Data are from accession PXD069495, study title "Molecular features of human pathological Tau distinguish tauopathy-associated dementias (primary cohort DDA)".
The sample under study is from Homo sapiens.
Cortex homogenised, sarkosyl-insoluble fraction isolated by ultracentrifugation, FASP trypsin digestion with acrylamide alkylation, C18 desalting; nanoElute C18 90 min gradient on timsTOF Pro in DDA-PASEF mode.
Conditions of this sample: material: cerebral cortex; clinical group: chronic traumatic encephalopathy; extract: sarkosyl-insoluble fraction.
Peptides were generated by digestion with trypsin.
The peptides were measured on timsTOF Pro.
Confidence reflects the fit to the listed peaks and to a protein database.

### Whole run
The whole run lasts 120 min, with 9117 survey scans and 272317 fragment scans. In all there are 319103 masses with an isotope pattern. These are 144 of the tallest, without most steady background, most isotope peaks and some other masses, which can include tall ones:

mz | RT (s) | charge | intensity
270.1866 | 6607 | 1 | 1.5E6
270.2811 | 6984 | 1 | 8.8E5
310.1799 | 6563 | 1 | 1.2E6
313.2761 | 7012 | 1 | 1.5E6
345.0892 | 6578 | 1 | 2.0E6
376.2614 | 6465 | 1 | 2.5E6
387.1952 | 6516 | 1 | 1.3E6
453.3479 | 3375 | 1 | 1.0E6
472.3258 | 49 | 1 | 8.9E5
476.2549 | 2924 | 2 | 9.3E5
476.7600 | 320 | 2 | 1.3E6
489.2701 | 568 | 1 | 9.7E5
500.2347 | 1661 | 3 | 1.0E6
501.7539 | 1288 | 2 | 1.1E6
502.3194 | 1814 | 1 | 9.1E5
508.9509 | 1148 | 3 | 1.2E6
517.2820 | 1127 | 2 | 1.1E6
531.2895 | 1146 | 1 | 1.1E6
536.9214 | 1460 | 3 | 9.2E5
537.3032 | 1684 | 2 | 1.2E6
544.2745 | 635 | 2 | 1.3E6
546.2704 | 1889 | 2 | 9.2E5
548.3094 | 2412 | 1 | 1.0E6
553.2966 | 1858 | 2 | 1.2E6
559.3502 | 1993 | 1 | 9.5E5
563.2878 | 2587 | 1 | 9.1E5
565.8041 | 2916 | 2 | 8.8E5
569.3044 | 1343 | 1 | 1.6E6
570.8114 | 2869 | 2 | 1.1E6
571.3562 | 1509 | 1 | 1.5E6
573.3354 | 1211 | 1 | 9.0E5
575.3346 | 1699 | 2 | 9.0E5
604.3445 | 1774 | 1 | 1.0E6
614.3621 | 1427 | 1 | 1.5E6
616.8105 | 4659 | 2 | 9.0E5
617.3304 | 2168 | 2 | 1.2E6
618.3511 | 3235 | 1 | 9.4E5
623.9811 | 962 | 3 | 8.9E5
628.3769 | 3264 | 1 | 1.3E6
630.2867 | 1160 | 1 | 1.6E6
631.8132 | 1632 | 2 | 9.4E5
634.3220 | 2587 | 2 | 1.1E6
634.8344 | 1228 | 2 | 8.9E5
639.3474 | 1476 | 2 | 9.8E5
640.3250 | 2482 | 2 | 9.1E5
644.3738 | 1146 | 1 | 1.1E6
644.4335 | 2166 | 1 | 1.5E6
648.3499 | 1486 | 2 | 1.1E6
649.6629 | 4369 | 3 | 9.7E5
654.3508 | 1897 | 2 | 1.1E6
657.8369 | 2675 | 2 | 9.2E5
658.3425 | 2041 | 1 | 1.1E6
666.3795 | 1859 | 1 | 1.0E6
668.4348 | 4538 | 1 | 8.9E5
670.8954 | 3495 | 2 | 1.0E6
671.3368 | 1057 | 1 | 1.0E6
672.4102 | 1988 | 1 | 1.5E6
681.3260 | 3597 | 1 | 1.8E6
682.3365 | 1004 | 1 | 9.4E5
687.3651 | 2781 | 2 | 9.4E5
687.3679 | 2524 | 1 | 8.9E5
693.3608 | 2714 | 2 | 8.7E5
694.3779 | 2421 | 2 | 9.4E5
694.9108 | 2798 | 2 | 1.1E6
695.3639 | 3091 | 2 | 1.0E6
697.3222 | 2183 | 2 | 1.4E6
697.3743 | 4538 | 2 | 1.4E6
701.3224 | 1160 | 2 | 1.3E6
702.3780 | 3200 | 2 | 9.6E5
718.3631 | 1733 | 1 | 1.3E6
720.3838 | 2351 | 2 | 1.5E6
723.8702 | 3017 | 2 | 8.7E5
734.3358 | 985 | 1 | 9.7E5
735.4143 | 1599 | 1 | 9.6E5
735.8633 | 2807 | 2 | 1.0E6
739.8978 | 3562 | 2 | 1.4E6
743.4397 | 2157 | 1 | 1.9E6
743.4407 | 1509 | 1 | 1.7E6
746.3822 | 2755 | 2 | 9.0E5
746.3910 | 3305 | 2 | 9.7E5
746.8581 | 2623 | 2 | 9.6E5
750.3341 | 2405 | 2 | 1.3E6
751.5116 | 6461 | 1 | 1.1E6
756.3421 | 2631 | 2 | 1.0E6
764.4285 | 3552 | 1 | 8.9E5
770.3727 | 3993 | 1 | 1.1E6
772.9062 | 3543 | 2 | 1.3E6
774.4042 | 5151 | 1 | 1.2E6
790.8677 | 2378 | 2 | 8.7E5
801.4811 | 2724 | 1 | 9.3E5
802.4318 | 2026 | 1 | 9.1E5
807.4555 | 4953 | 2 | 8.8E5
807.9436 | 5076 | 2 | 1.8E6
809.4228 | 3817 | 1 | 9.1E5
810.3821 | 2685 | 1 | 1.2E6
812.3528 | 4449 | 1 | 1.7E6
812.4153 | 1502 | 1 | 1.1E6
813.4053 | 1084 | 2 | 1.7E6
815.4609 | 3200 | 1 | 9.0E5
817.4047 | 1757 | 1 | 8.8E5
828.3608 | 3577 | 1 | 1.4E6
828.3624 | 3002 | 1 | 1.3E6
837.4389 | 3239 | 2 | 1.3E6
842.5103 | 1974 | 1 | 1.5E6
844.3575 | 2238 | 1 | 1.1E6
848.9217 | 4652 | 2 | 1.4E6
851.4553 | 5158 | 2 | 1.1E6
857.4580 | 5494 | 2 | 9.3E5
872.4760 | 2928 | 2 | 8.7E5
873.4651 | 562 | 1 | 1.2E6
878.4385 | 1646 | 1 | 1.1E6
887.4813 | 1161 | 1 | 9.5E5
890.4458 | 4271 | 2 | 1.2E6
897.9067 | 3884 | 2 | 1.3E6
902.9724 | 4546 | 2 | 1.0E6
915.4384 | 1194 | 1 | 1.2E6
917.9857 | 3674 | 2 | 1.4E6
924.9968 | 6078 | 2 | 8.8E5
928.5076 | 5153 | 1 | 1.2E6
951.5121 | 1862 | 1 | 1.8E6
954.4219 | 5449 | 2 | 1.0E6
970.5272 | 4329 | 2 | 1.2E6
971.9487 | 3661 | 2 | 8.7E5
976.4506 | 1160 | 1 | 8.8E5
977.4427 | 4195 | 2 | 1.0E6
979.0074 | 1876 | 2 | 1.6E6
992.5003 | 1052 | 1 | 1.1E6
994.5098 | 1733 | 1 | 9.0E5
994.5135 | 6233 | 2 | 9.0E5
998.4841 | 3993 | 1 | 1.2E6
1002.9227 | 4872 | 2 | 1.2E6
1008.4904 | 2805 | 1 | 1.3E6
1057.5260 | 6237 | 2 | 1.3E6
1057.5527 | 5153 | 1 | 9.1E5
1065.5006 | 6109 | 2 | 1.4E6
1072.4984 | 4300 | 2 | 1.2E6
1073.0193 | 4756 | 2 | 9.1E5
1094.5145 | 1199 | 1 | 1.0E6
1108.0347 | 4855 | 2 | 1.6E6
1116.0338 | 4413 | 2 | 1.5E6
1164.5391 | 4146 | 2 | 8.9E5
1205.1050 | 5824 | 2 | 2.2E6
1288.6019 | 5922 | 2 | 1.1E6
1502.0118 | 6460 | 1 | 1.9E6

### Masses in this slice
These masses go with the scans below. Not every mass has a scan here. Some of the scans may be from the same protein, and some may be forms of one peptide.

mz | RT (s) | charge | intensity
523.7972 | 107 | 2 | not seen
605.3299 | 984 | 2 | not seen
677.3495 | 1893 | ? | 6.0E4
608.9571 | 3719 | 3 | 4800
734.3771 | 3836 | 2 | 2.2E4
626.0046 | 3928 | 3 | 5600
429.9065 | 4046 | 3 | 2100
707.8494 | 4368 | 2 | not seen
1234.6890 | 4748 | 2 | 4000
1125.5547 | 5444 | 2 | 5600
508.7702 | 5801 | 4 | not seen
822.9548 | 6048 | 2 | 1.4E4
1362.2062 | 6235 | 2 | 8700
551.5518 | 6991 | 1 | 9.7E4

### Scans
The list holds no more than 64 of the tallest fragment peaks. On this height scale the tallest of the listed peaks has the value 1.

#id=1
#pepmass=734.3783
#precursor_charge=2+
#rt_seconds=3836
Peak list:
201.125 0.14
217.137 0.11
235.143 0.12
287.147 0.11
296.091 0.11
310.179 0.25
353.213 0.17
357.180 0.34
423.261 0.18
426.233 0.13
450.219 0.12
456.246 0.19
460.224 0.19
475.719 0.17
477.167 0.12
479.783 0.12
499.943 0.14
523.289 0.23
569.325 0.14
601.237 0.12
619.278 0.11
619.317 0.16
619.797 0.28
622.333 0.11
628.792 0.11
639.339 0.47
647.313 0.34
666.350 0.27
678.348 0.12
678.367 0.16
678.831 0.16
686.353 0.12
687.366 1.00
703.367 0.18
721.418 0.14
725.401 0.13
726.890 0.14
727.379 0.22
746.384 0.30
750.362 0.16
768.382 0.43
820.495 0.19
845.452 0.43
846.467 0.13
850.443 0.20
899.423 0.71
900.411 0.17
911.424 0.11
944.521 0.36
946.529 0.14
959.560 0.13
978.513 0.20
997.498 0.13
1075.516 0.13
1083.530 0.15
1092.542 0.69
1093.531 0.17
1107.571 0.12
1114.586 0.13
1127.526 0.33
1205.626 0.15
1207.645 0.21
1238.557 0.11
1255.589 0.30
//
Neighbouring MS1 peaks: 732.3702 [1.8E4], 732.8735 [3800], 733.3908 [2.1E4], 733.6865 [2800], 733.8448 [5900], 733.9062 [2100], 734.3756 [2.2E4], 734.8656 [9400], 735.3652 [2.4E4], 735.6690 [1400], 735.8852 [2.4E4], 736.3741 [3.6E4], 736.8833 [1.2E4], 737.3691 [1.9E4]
Ion assignments:
310.18	y2 +YK
423.26	y3 +L
639.34	y5 +TD
768.38	y6 +E
899.42	y7 +M
450.22	y7 2+
1127.53	y9 +DL
1255.59	y10 +Q
456.25	b4
569.33	b5 +L
750.36	y6-H2O
1238.56	y10-NH3
357.18	internal QDL
477.17	internal METD
Proposed sequence: IVQDLMETDLYK (confidence 0.99)

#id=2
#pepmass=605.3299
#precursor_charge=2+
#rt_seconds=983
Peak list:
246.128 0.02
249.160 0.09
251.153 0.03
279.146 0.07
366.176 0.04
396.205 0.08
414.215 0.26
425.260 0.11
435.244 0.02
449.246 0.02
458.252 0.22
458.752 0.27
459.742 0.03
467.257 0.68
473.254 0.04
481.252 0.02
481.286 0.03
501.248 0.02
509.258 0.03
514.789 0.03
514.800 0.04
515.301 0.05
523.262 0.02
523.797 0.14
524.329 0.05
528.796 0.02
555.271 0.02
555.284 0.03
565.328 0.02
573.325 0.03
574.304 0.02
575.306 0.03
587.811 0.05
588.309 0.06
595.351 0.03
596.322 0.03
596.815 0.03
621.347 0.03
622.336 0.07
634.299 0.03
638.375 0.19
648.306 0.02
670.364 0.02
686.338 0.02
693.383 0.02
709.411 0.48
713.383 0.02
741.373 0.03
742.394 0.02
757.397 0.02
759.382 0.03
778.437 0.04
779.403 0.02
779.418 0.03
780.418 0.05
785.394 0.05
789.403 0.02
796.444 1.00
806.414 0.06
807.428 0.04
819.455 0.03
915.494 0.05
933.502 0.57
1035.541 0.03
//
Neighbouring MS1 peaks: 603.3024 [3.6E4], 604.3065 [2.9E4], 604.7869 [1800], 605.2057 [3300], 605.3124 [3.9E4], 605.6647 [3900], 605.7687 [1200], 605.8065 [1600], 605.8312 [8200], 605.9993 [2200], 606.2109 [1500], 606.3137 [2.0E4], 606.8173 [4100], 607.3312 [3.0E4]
Ion assignments:
425.26	y3 +LHR
524.33	y4 +V
638.38	y5 +N
709.41	y6 +A
796.44	y7 +S
933.50	y8 +H
467.26	y8 2+
523.80	y9 2+ +I
414.22	b3 +YIH
501.25	b4 +S
785.39	b7 +ANV
1035.54	b9 +LH
621.35	y5-NH3
778.44	y7-H2O
779.42	y7-NH3
915.49	y8-H2O
458.25	y8-H2O 2+
514.79	y9-H2O 2+
396.21	b3-H2O
249.16	a2
473.25	a4
757.40	a7
596.32	parent-H2O 2+
596.82	parent-NH3 2+
251.15	internal IH
Proposed sequence: YIHSANVLHR (confidence 0.99)

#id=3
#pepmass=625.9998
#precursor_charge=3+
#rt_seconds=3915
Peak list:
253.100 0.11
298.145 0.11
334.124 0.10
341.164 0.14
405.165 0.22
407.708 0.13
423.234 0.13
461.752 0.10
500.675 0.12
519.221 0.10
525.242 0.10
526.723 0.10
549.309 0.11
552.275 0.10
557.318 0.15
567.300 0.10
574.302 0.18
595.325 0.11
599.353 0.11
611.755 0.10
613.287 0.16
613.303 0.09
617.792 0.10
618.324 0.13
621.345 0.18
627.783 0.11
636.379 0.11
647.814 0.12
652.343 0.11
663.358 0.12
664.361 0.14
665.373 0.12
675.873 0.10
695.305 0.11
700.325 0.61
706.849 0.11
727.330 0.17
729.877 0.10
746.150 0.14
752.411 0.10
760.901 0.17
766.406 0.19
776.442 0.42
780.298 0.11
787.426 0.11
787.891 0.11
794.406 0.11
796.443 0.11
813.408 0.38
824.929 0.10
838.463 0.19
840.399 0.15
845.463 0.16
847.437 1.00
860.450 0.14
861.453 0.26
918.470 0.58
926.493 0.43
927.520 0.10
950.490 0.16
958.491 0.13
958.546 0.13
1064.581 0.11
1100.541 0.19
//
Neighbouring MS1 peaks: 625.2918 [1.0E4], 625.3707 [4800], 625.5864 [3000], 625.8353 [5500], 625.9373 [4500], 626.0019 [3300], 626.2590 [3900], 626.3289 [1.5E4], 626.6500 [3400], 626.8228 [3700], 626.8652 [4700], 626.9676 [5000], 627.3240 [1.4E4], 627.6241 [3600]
Ion assignments:
613.29	y5
700.33	y6 +S
813.41	y7 +L
926.49	y8 +L
1100.54	y9 +C(+71.04)
760.90	y13 2+
824.93	y15 2+ +GA
860.45	y16 2+ +A
663.36	b8
776.44	b9 +L
950.49	b10 +C(+71.04)
298.15	y5-H2O 2+
787.89	y14-NH3 2+
Proposed sequence: GVAGAHGLLC(+71.04)LLSDHVDK (confidence 0.99)

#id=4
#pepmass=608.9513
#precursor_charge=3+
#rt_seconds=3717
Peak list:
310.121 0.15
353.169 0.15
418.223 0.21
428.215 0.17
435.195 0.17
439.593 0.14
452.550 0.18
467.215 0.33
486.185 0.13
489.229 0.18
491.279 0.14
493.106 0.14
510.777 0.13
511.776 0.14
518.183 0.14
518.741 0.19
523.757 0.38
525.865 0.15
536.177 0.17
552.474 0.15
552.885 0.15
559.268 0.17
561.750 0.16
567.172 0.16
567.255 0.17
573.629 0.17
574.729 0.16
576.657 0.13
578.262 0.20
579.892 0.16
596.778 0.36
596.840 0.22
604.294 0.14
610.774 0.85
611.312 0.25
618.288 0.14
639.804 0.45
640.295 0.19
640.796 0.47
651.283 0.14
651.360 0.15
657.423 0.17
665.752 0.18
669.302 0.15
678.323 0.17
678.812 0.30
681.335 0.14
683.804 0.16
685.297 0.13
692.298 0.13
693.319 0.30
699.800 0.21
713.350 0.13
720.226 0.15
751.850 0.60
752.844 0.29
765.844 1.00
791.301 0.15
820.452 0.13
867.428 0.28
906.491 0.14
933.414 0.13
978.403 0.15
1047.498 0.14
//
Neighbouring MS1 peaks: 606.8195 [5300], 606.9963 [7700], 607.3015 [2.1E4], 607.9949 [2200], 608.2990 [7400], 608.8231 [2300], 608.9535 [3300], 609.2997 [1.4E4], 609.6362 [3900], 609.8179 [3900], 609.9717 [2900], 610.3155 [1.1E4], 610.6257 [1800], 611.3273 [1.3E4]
Ion assignments:
681.34	b6
933.41	b8 +DH
467.22	b8 2+
523.76	b9 2+ +I
610.77	b10 2+ +C(+71.04)
692.30	b11 2+ +Y
765.84	b12 2+ +F
683.80	b11-NH3 2+
Proposed sequence: TQHLSNDHIC(+71.04)YFLY (confidence 0.50); or anything else (confidence 0.50)

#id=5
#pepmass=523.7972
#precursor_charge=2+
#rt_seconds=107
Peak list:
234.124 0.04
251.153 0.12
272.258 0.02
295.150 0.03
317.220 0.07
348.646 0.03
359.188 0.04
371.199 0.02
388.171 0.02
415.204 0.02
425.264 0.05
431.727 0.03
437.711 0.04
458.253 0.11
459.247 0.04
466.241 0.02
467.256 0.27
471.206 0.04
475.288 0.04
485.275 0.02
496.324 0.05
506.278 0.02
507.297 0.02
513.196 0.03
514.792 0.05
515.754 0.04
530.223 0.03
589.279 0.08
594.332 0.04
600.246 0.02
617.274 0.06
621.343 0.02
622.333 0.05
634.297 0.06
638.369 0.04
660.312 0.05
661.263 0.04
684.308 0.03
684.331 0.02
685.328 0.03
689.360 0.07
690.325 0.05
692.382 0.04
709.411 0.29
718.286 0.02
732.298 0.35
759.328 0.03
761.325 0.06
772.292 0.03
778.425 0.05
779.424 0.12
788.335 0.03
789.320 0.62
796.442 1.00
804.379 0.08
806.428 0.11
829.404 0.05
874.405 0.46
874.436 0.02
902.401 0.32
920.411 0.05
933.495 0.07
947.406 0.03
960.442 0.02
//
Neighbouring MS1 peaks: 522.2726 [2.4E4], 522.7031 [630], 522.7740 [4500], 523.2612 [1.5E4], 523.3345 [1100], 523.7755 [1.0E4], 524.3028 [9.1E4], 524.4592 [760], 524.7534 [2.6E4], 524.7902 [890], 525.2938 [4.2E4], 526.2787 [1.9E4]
Relative to scan 2, the neutral mass is about 163.07 Da lighter. Shared peaks include that scan's y3, y5, y6, y7, y8 and y8 2+. Shifted by that mass: scan 2's b3 to 251.15 (b2 here), b7 to 622.33 (b6 here).
Ion assignments:
425.26	y3 +LHR
638.37	y5 +NV
709.41	y6 +A
796.44	y7 +S
933.50	y8 +H
467.26	y8 2+
251.15	b2 +IH
622.33	b6
295.15	y2-NH3
507.30	y4-NH3
621.34	y5-NH3
692.38	y6-NH3
778.43	y7-H2O
779.42	y7-NH3
458.25	y8-H2O 2+
514.79	parent-H2O 2+
Proposed sequence: IHSANVLHR (confidence 0.99)

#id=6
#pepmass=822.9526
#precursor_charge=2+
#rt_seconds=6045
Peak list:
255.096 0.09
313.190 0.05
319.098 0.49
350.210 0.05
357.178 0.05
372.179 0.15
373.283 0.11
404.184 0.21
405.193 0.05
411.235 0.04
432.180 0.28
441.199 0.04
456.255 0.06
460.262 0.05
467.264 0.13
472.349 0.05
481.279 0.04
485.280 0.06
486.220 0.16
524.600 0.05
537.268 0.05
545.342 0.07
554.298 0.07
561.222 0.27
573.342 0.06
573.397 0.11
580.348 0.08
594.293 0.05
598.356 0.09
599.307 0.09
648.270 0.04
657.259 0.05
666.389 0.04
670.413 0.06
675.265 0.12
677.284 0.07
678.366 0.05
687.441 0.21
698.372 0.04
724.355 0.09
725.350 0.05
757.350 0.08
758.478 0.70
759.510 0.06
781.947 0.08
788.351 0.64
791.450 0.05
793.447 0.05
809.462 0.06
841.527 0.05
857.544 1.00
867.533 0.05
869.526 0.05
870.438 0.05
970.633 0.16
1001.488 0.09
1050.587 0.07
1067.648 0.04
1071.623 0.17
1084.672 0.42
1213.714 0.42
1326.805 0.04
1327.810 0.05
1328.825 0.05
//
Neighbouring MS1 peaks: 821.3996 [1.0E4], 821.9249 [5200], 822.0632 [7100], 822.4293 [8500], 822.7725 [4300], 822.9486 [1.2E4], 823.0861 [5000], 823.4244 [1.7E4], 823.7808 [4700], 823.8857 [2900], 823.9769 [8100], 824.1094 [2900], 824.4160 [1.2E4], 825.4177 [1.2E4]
Ion assignments:
373.28	y3 +LLK
472.35	y4 +V
573.40	y5 +T
687.44	y6 +N
758.48	y7 +A
857.54	y8 +V
970.63	y9 +I
1084.67	y10 +N
1213.71	y11 +E
1326.81	y12 +L
319.10	b2 +(+42.01)-M(+15.99)E
432.18	b3 +L
561.22	b4 +E
675.27	b5 +N
788.35	b6 +I
670.41	y6-NH3
1067.65	y10-NH3
598.36	y11-H2O 2+
255.10	b2-CH4SO
657.26	b5-H2O
724.36	b6-CH4SO
404.18	a3
357.18	internal LEN
372.18	internal ELE
486.22	internal ELEN
1327.81	y12 isotope
1328.83	y12 2nd isotope
Proposed sequence: (+42.01)-M(+15.99)ELENIVANTVLLK (confidence 0.99)

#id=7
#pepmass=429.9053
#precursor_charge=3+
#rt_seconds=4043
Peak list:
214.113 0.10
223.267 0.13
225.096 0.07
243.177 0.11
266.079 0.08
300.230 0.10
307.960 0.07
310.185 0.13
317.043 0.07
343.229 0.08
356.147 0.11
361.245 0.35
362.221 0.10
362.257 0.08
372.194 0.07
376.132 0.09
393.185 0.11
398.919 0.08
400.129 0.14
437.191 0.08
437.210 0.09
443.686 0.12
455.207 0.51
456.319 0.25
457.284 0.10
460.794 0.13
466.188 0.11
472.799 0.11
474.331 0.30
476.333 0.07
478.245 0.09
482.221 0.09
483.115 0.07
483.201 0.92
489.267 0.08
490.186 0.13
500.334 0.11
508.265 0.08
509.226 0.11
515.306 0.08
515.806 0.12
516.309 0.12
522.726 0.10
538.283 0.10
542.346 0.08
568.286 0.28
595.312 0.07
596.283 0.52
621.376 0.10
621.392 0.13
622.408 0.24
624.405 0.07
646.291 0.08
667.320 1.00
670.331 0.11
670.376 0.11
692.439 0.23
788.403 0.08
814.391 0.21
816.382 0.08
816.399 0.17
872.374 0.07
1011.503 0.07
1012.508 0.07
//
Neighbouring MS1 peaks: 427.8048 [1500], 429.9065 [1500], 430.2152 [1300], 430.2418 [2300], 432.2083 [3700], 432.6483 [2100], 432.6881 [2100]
Ion assignments:
361.25	y3 +TIK
474.33	y4 +L
621.39	y5 +F
692.44	y6 +A
515.31	y9 2+ +SHI
483.20	b4
596.28	b5 +I
667.32	b6 +A
814.39	b7 +F
343.23	y3-H2O
456.32	y4-H2O
455.21	a4
568.29	a5
Proposed sequence: (-18.01)-EFSHIAFLTIK (confidence 0.75); or anything else (confidence 0.25)

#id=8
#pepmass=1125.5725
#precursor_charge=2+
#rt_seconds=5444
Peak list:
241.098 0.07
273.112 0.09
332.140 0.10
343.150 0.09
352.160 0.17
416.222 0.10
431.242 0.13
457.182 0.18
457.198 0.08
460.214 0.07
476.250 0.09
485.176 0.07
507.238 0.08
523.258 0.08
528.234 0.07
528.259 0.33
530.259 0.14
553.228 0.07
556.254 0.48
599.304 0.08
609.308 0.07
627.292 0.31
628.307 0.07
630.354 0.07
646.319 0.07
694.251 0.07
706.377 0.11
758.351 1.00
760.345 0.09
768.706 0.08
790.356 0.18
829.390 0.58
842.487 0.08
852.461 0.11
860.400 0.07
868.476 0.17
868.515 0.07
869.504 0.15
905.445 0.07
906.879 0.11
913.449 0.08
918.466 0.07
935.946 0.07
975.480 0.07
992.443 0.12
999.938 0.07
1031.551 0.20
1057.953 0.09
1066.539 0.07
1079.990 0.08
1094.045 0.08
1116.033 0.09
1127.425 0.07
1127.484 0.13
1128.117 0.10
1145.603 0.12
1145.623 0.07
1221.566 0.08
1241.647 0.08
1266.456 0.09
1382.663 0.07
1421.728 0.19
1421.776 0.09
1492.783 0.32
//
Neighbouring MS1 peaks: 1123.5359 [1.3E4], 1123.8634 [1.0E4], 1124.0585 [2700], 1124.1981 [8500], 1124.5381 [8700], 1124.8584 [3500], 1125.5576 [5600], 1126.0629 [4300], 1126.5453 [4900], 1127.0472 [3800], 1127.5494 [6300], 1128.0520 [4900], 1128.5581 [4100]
Ion assignments:
416.22	y5
758.35	y8 +PC(+71.04)A
829.39	y9 +A
992.44	y10 +Y
1382.66	y13 +YNL
868.48	b9
1031.55	b10 +Y
1145.60	b11 +N
1421.73	b13 +LY
1492.78	b14 +A
1241.65	b12-NH3
556.25	internal PC(+71.04)AGGV
Proposed sequence: IVGNSGLNIYNLYAPC(+71.04)AGGVPS (confidence 0.90)

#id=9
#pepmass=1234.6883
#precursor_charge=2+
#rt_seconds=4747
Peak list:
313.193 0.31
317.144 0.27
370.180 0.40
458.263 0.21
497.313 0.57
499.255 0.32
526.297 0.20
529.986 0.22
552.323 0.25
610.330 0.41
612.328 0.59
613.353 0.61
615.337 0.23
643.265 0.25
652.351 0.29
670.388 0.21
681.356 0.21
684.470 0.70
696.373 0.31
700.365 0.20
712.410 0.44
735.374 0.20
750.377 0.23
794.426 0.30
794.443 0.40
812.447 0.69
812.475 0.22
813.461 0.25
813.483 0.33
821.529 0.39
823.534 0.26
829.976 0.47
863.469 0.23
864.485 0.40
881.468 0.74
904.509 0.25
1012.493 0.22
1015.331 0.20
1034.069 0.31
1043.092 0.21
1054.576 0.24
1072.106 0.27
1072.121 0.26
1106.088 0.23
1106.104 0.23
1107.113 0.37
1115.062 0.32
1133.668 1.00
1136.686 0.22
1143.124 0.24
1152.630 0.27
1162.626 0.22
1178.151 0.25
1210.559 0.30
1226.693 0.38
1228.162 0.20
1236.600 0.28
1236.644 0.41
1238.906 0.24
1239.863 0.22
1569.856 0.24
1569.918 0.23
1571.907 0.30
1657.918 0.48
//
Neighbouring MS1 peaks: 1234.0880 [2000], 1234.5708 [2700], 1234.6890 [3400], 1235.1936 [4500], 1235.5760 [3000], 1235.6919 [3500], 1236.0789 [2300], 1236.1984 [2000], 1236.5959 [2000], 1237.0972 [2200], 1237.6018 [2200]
Ion assignments:
684.47	y6
821.53	y7 +H
1133.67	y10 +PTN
1569.92	y14
1043.09	y19 2+
1107.11	y21 2+ +AG
1178.15	y23 2+ +AA
497.31	b6
612.33	b7 +D
812.45	b9 +VT
1054.58	b21 2+
1034.07	y19-H2O 2+
794.44	b9-H2O
881.47	b10-H2O
1152.63	b23-H2O 2+
Proposed sequence: IAAAGLDVTSPEPLPTNHPLLTLK (confidence 0.90)

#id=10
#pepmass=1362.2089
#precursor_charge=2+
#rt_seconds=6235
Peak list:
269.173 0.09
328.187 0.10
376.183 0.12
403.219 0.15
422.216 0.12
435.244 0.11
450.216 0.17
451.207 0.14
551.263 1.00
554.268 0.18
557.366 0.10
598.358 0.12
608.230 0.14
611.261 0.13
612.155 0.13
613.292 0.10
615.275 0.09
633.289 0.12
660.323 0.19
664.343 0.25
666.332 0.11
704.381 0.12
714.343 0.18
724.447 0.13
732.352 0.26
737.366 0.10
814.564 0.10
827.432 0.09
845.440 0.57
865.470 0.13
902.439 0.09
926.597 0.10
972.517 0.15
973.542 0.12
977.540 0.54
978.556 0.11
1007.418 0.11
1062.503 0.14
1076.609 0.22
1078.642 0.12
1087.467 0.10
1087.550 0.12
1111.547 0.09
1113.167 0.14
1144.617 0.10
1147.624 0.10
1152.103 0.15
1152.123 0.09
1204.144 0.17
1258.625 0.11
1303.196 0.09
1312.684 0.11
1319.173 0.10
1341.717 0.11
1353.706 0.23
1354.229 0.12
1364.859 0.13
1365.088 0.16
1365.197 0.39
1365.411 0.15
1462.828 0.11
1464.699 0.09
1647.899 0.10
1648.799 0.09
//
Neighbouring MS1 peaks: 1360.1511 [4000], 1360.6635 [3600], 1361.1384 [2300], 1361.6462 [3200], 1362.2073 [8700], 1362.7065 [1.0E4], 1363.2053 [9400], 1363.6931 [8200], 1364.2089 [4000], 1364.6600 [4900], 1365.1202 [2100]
Ion assignments:
450.22	y3 +TC(+71.04)R
551.26	y4 +T
664.34	y5 +L
977.54	y8 +SLL
1076.61	y9 +V
1152.10	y21 2+
1312.68	y24 2+ +GYT
633.29	b6
732.35	b7 +V
845.44	b8 +L
615.28	b6-H2O
714.34	b7-H2O
827.43	b8-H2O
1353.71	parent-NH3 2+
328.19	internal DVL
Proposed sequence: VGYTPDVLTDTTAELAVSLLLTTC(+71.04)R (confidence 0.90)

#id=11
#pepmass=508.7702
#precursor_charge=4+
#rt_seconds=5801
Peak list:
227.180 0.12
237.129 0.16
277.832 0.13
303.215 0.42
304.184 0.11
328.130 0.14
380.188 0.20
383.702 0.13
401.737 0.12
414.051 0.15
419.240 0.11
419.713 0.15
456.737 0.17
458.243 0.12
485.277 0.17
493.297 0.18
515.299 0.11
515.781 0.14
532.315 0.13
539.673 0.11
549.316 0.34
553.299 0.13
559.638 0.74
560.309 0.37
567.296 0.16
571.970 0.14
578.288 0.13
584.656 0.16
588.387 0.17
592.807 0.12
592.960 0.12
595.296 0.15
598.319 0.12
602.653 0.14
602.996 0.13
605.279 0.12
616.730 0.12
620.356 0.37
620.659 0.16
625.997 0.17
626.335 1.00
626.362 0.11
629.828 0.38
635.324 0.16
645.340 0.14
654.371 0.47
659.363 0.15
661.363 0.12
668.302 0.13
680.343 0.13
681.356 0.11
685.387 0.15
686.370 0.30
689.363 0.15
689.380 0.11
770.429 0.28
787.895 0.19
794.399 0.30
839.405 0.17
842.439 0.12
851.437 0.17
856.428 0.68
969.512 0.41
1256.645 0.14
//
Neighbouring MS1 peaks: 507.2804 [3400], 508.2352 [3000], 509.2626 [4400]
Ion assignments:
303.22	y2 +KR
654.37	y5 +HVD
856.43	y7 +SD
969.51	y8 +L
1256.65	y10 +C(+71.04)L
770.43	y13 2+ +GLL
559.64	y14 3+ +H
626.00	y17 3+ +AGA
839.41	y7-NH3
419.71	y7-H2O 2+
645.34	b8-H2O
458.24	internal GLLC(+71.04)
Proposed sequence: GVAGAHGLLC(+71.04)LLSDHVDKR (confidence 0.90)

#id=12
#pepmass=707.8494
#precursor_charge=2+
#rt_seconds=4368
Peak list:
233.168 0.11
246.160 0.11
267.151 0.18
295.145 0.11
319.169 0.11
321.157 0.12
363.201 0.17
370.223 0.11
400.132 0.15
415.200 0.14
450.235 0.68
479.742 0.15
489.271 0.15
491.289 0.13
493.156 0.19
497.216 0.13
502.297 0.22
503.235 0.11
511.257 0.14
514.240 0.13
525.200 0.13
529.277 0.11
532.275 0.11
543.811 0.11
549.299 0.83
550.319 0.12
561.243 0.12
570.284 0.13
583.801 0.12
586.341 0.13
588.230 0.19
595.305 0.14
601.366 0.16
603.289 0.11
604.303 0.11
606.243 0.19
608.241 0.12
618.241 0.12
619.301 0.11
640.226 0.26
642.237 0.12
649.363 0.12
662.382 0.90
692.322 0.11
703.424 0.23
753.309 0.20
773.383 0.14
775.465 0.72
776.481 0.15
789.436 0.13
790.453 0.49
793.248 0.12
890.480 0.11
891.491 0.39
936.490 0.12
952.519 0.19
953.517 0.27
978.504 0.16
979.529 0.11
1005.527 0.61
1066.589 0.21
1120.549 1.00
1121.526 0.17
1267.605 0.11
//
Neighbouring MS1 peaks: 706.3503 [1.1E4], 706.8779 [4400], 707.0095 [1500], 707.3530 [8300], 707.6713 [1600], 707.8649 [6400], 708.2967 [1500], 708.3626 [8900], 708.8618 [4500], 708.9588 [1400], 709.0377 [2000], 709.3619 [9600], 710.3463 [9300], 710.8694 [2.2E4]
Ion assignments:
363.20	y3 +TSR
450.24	y4 +S
549.30	y5 +V
662.38	y6 +L
775.47	y7 +L
890.48	y8 +D
1005.53	y9 +D
1120.55	y10 +D
1267.61	y11 +F
295.15	b2 +FF
525.20	b4 +DD
640.23	b5 +D
753.31	b6 +L
532.28	y5-NH3
267.15	a2
493.16	internal FDDD
Proposed sequence: FFDDDLLVSTSR (confidence 0.99)

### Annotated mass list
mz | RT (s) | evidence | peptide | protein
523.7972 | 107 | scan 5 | IHSANVLHR | MAPK1 (or a close relative)
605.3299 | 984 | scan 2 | YIHSANVLHR | MAPK1 (or a close relative)
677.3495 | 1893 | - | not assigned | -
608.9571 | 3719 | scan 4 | TQHLSNDHIC(+71.04)YFLY (only a guess) | MAPK1, if the peptide is right
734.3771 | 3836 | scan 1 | IVQDLMETDLYK | MAPK1 (or a close relative)
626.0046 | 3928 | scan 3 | GVAGAHGLLC(+71.04)LLSDHVDK | GRHPR
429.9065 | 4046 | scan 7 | (-18.01)-EFSHIAFLTIK (uncertain) | CTSA, if the peptide is right
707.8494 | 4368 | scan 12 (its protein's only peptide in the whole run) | FFDDDLLVSTSR | PDE6D (rests on one peptide)
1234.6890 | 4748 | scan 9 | IAAAGLDVTSPEPLPTNHPLLTLK | GRHPR
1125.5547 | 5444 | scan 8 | IVGNSGLNIYNLYAPC(+71.04)AGGVPS | CTSA
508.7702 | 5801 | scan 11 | GVAGAHGLLC(+71.04)LLSDHVDKR | GRHPR
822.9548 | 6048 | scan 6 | (+42.01)-M(+15.99)ELENIVANTVLLK | GRK5 (or a close relative)
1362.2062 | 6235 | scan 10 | VGYTPDVLTDTTAELAVSLLLTTC(+71.04)R | GRHPR
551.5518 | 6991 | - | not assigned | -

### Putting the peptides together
- Scans 1, 2 and 5: 3 peptides of Mitogen-activated protein kinase 1 (MAPK1, P28482). These scans cover residues 103-114 and 139-148 of its 360 residues. Each could also come from a close relative. Scan 4 may belong here too.
- Scans 3, 9, 10 and 11: 4 peptides of Glyoxylate reductase/hydroxypyruvate reductase (GRHPR, Q9UBQ7). These scans cover residues 48-66, 100-124 and 263-286 of its 328 residues.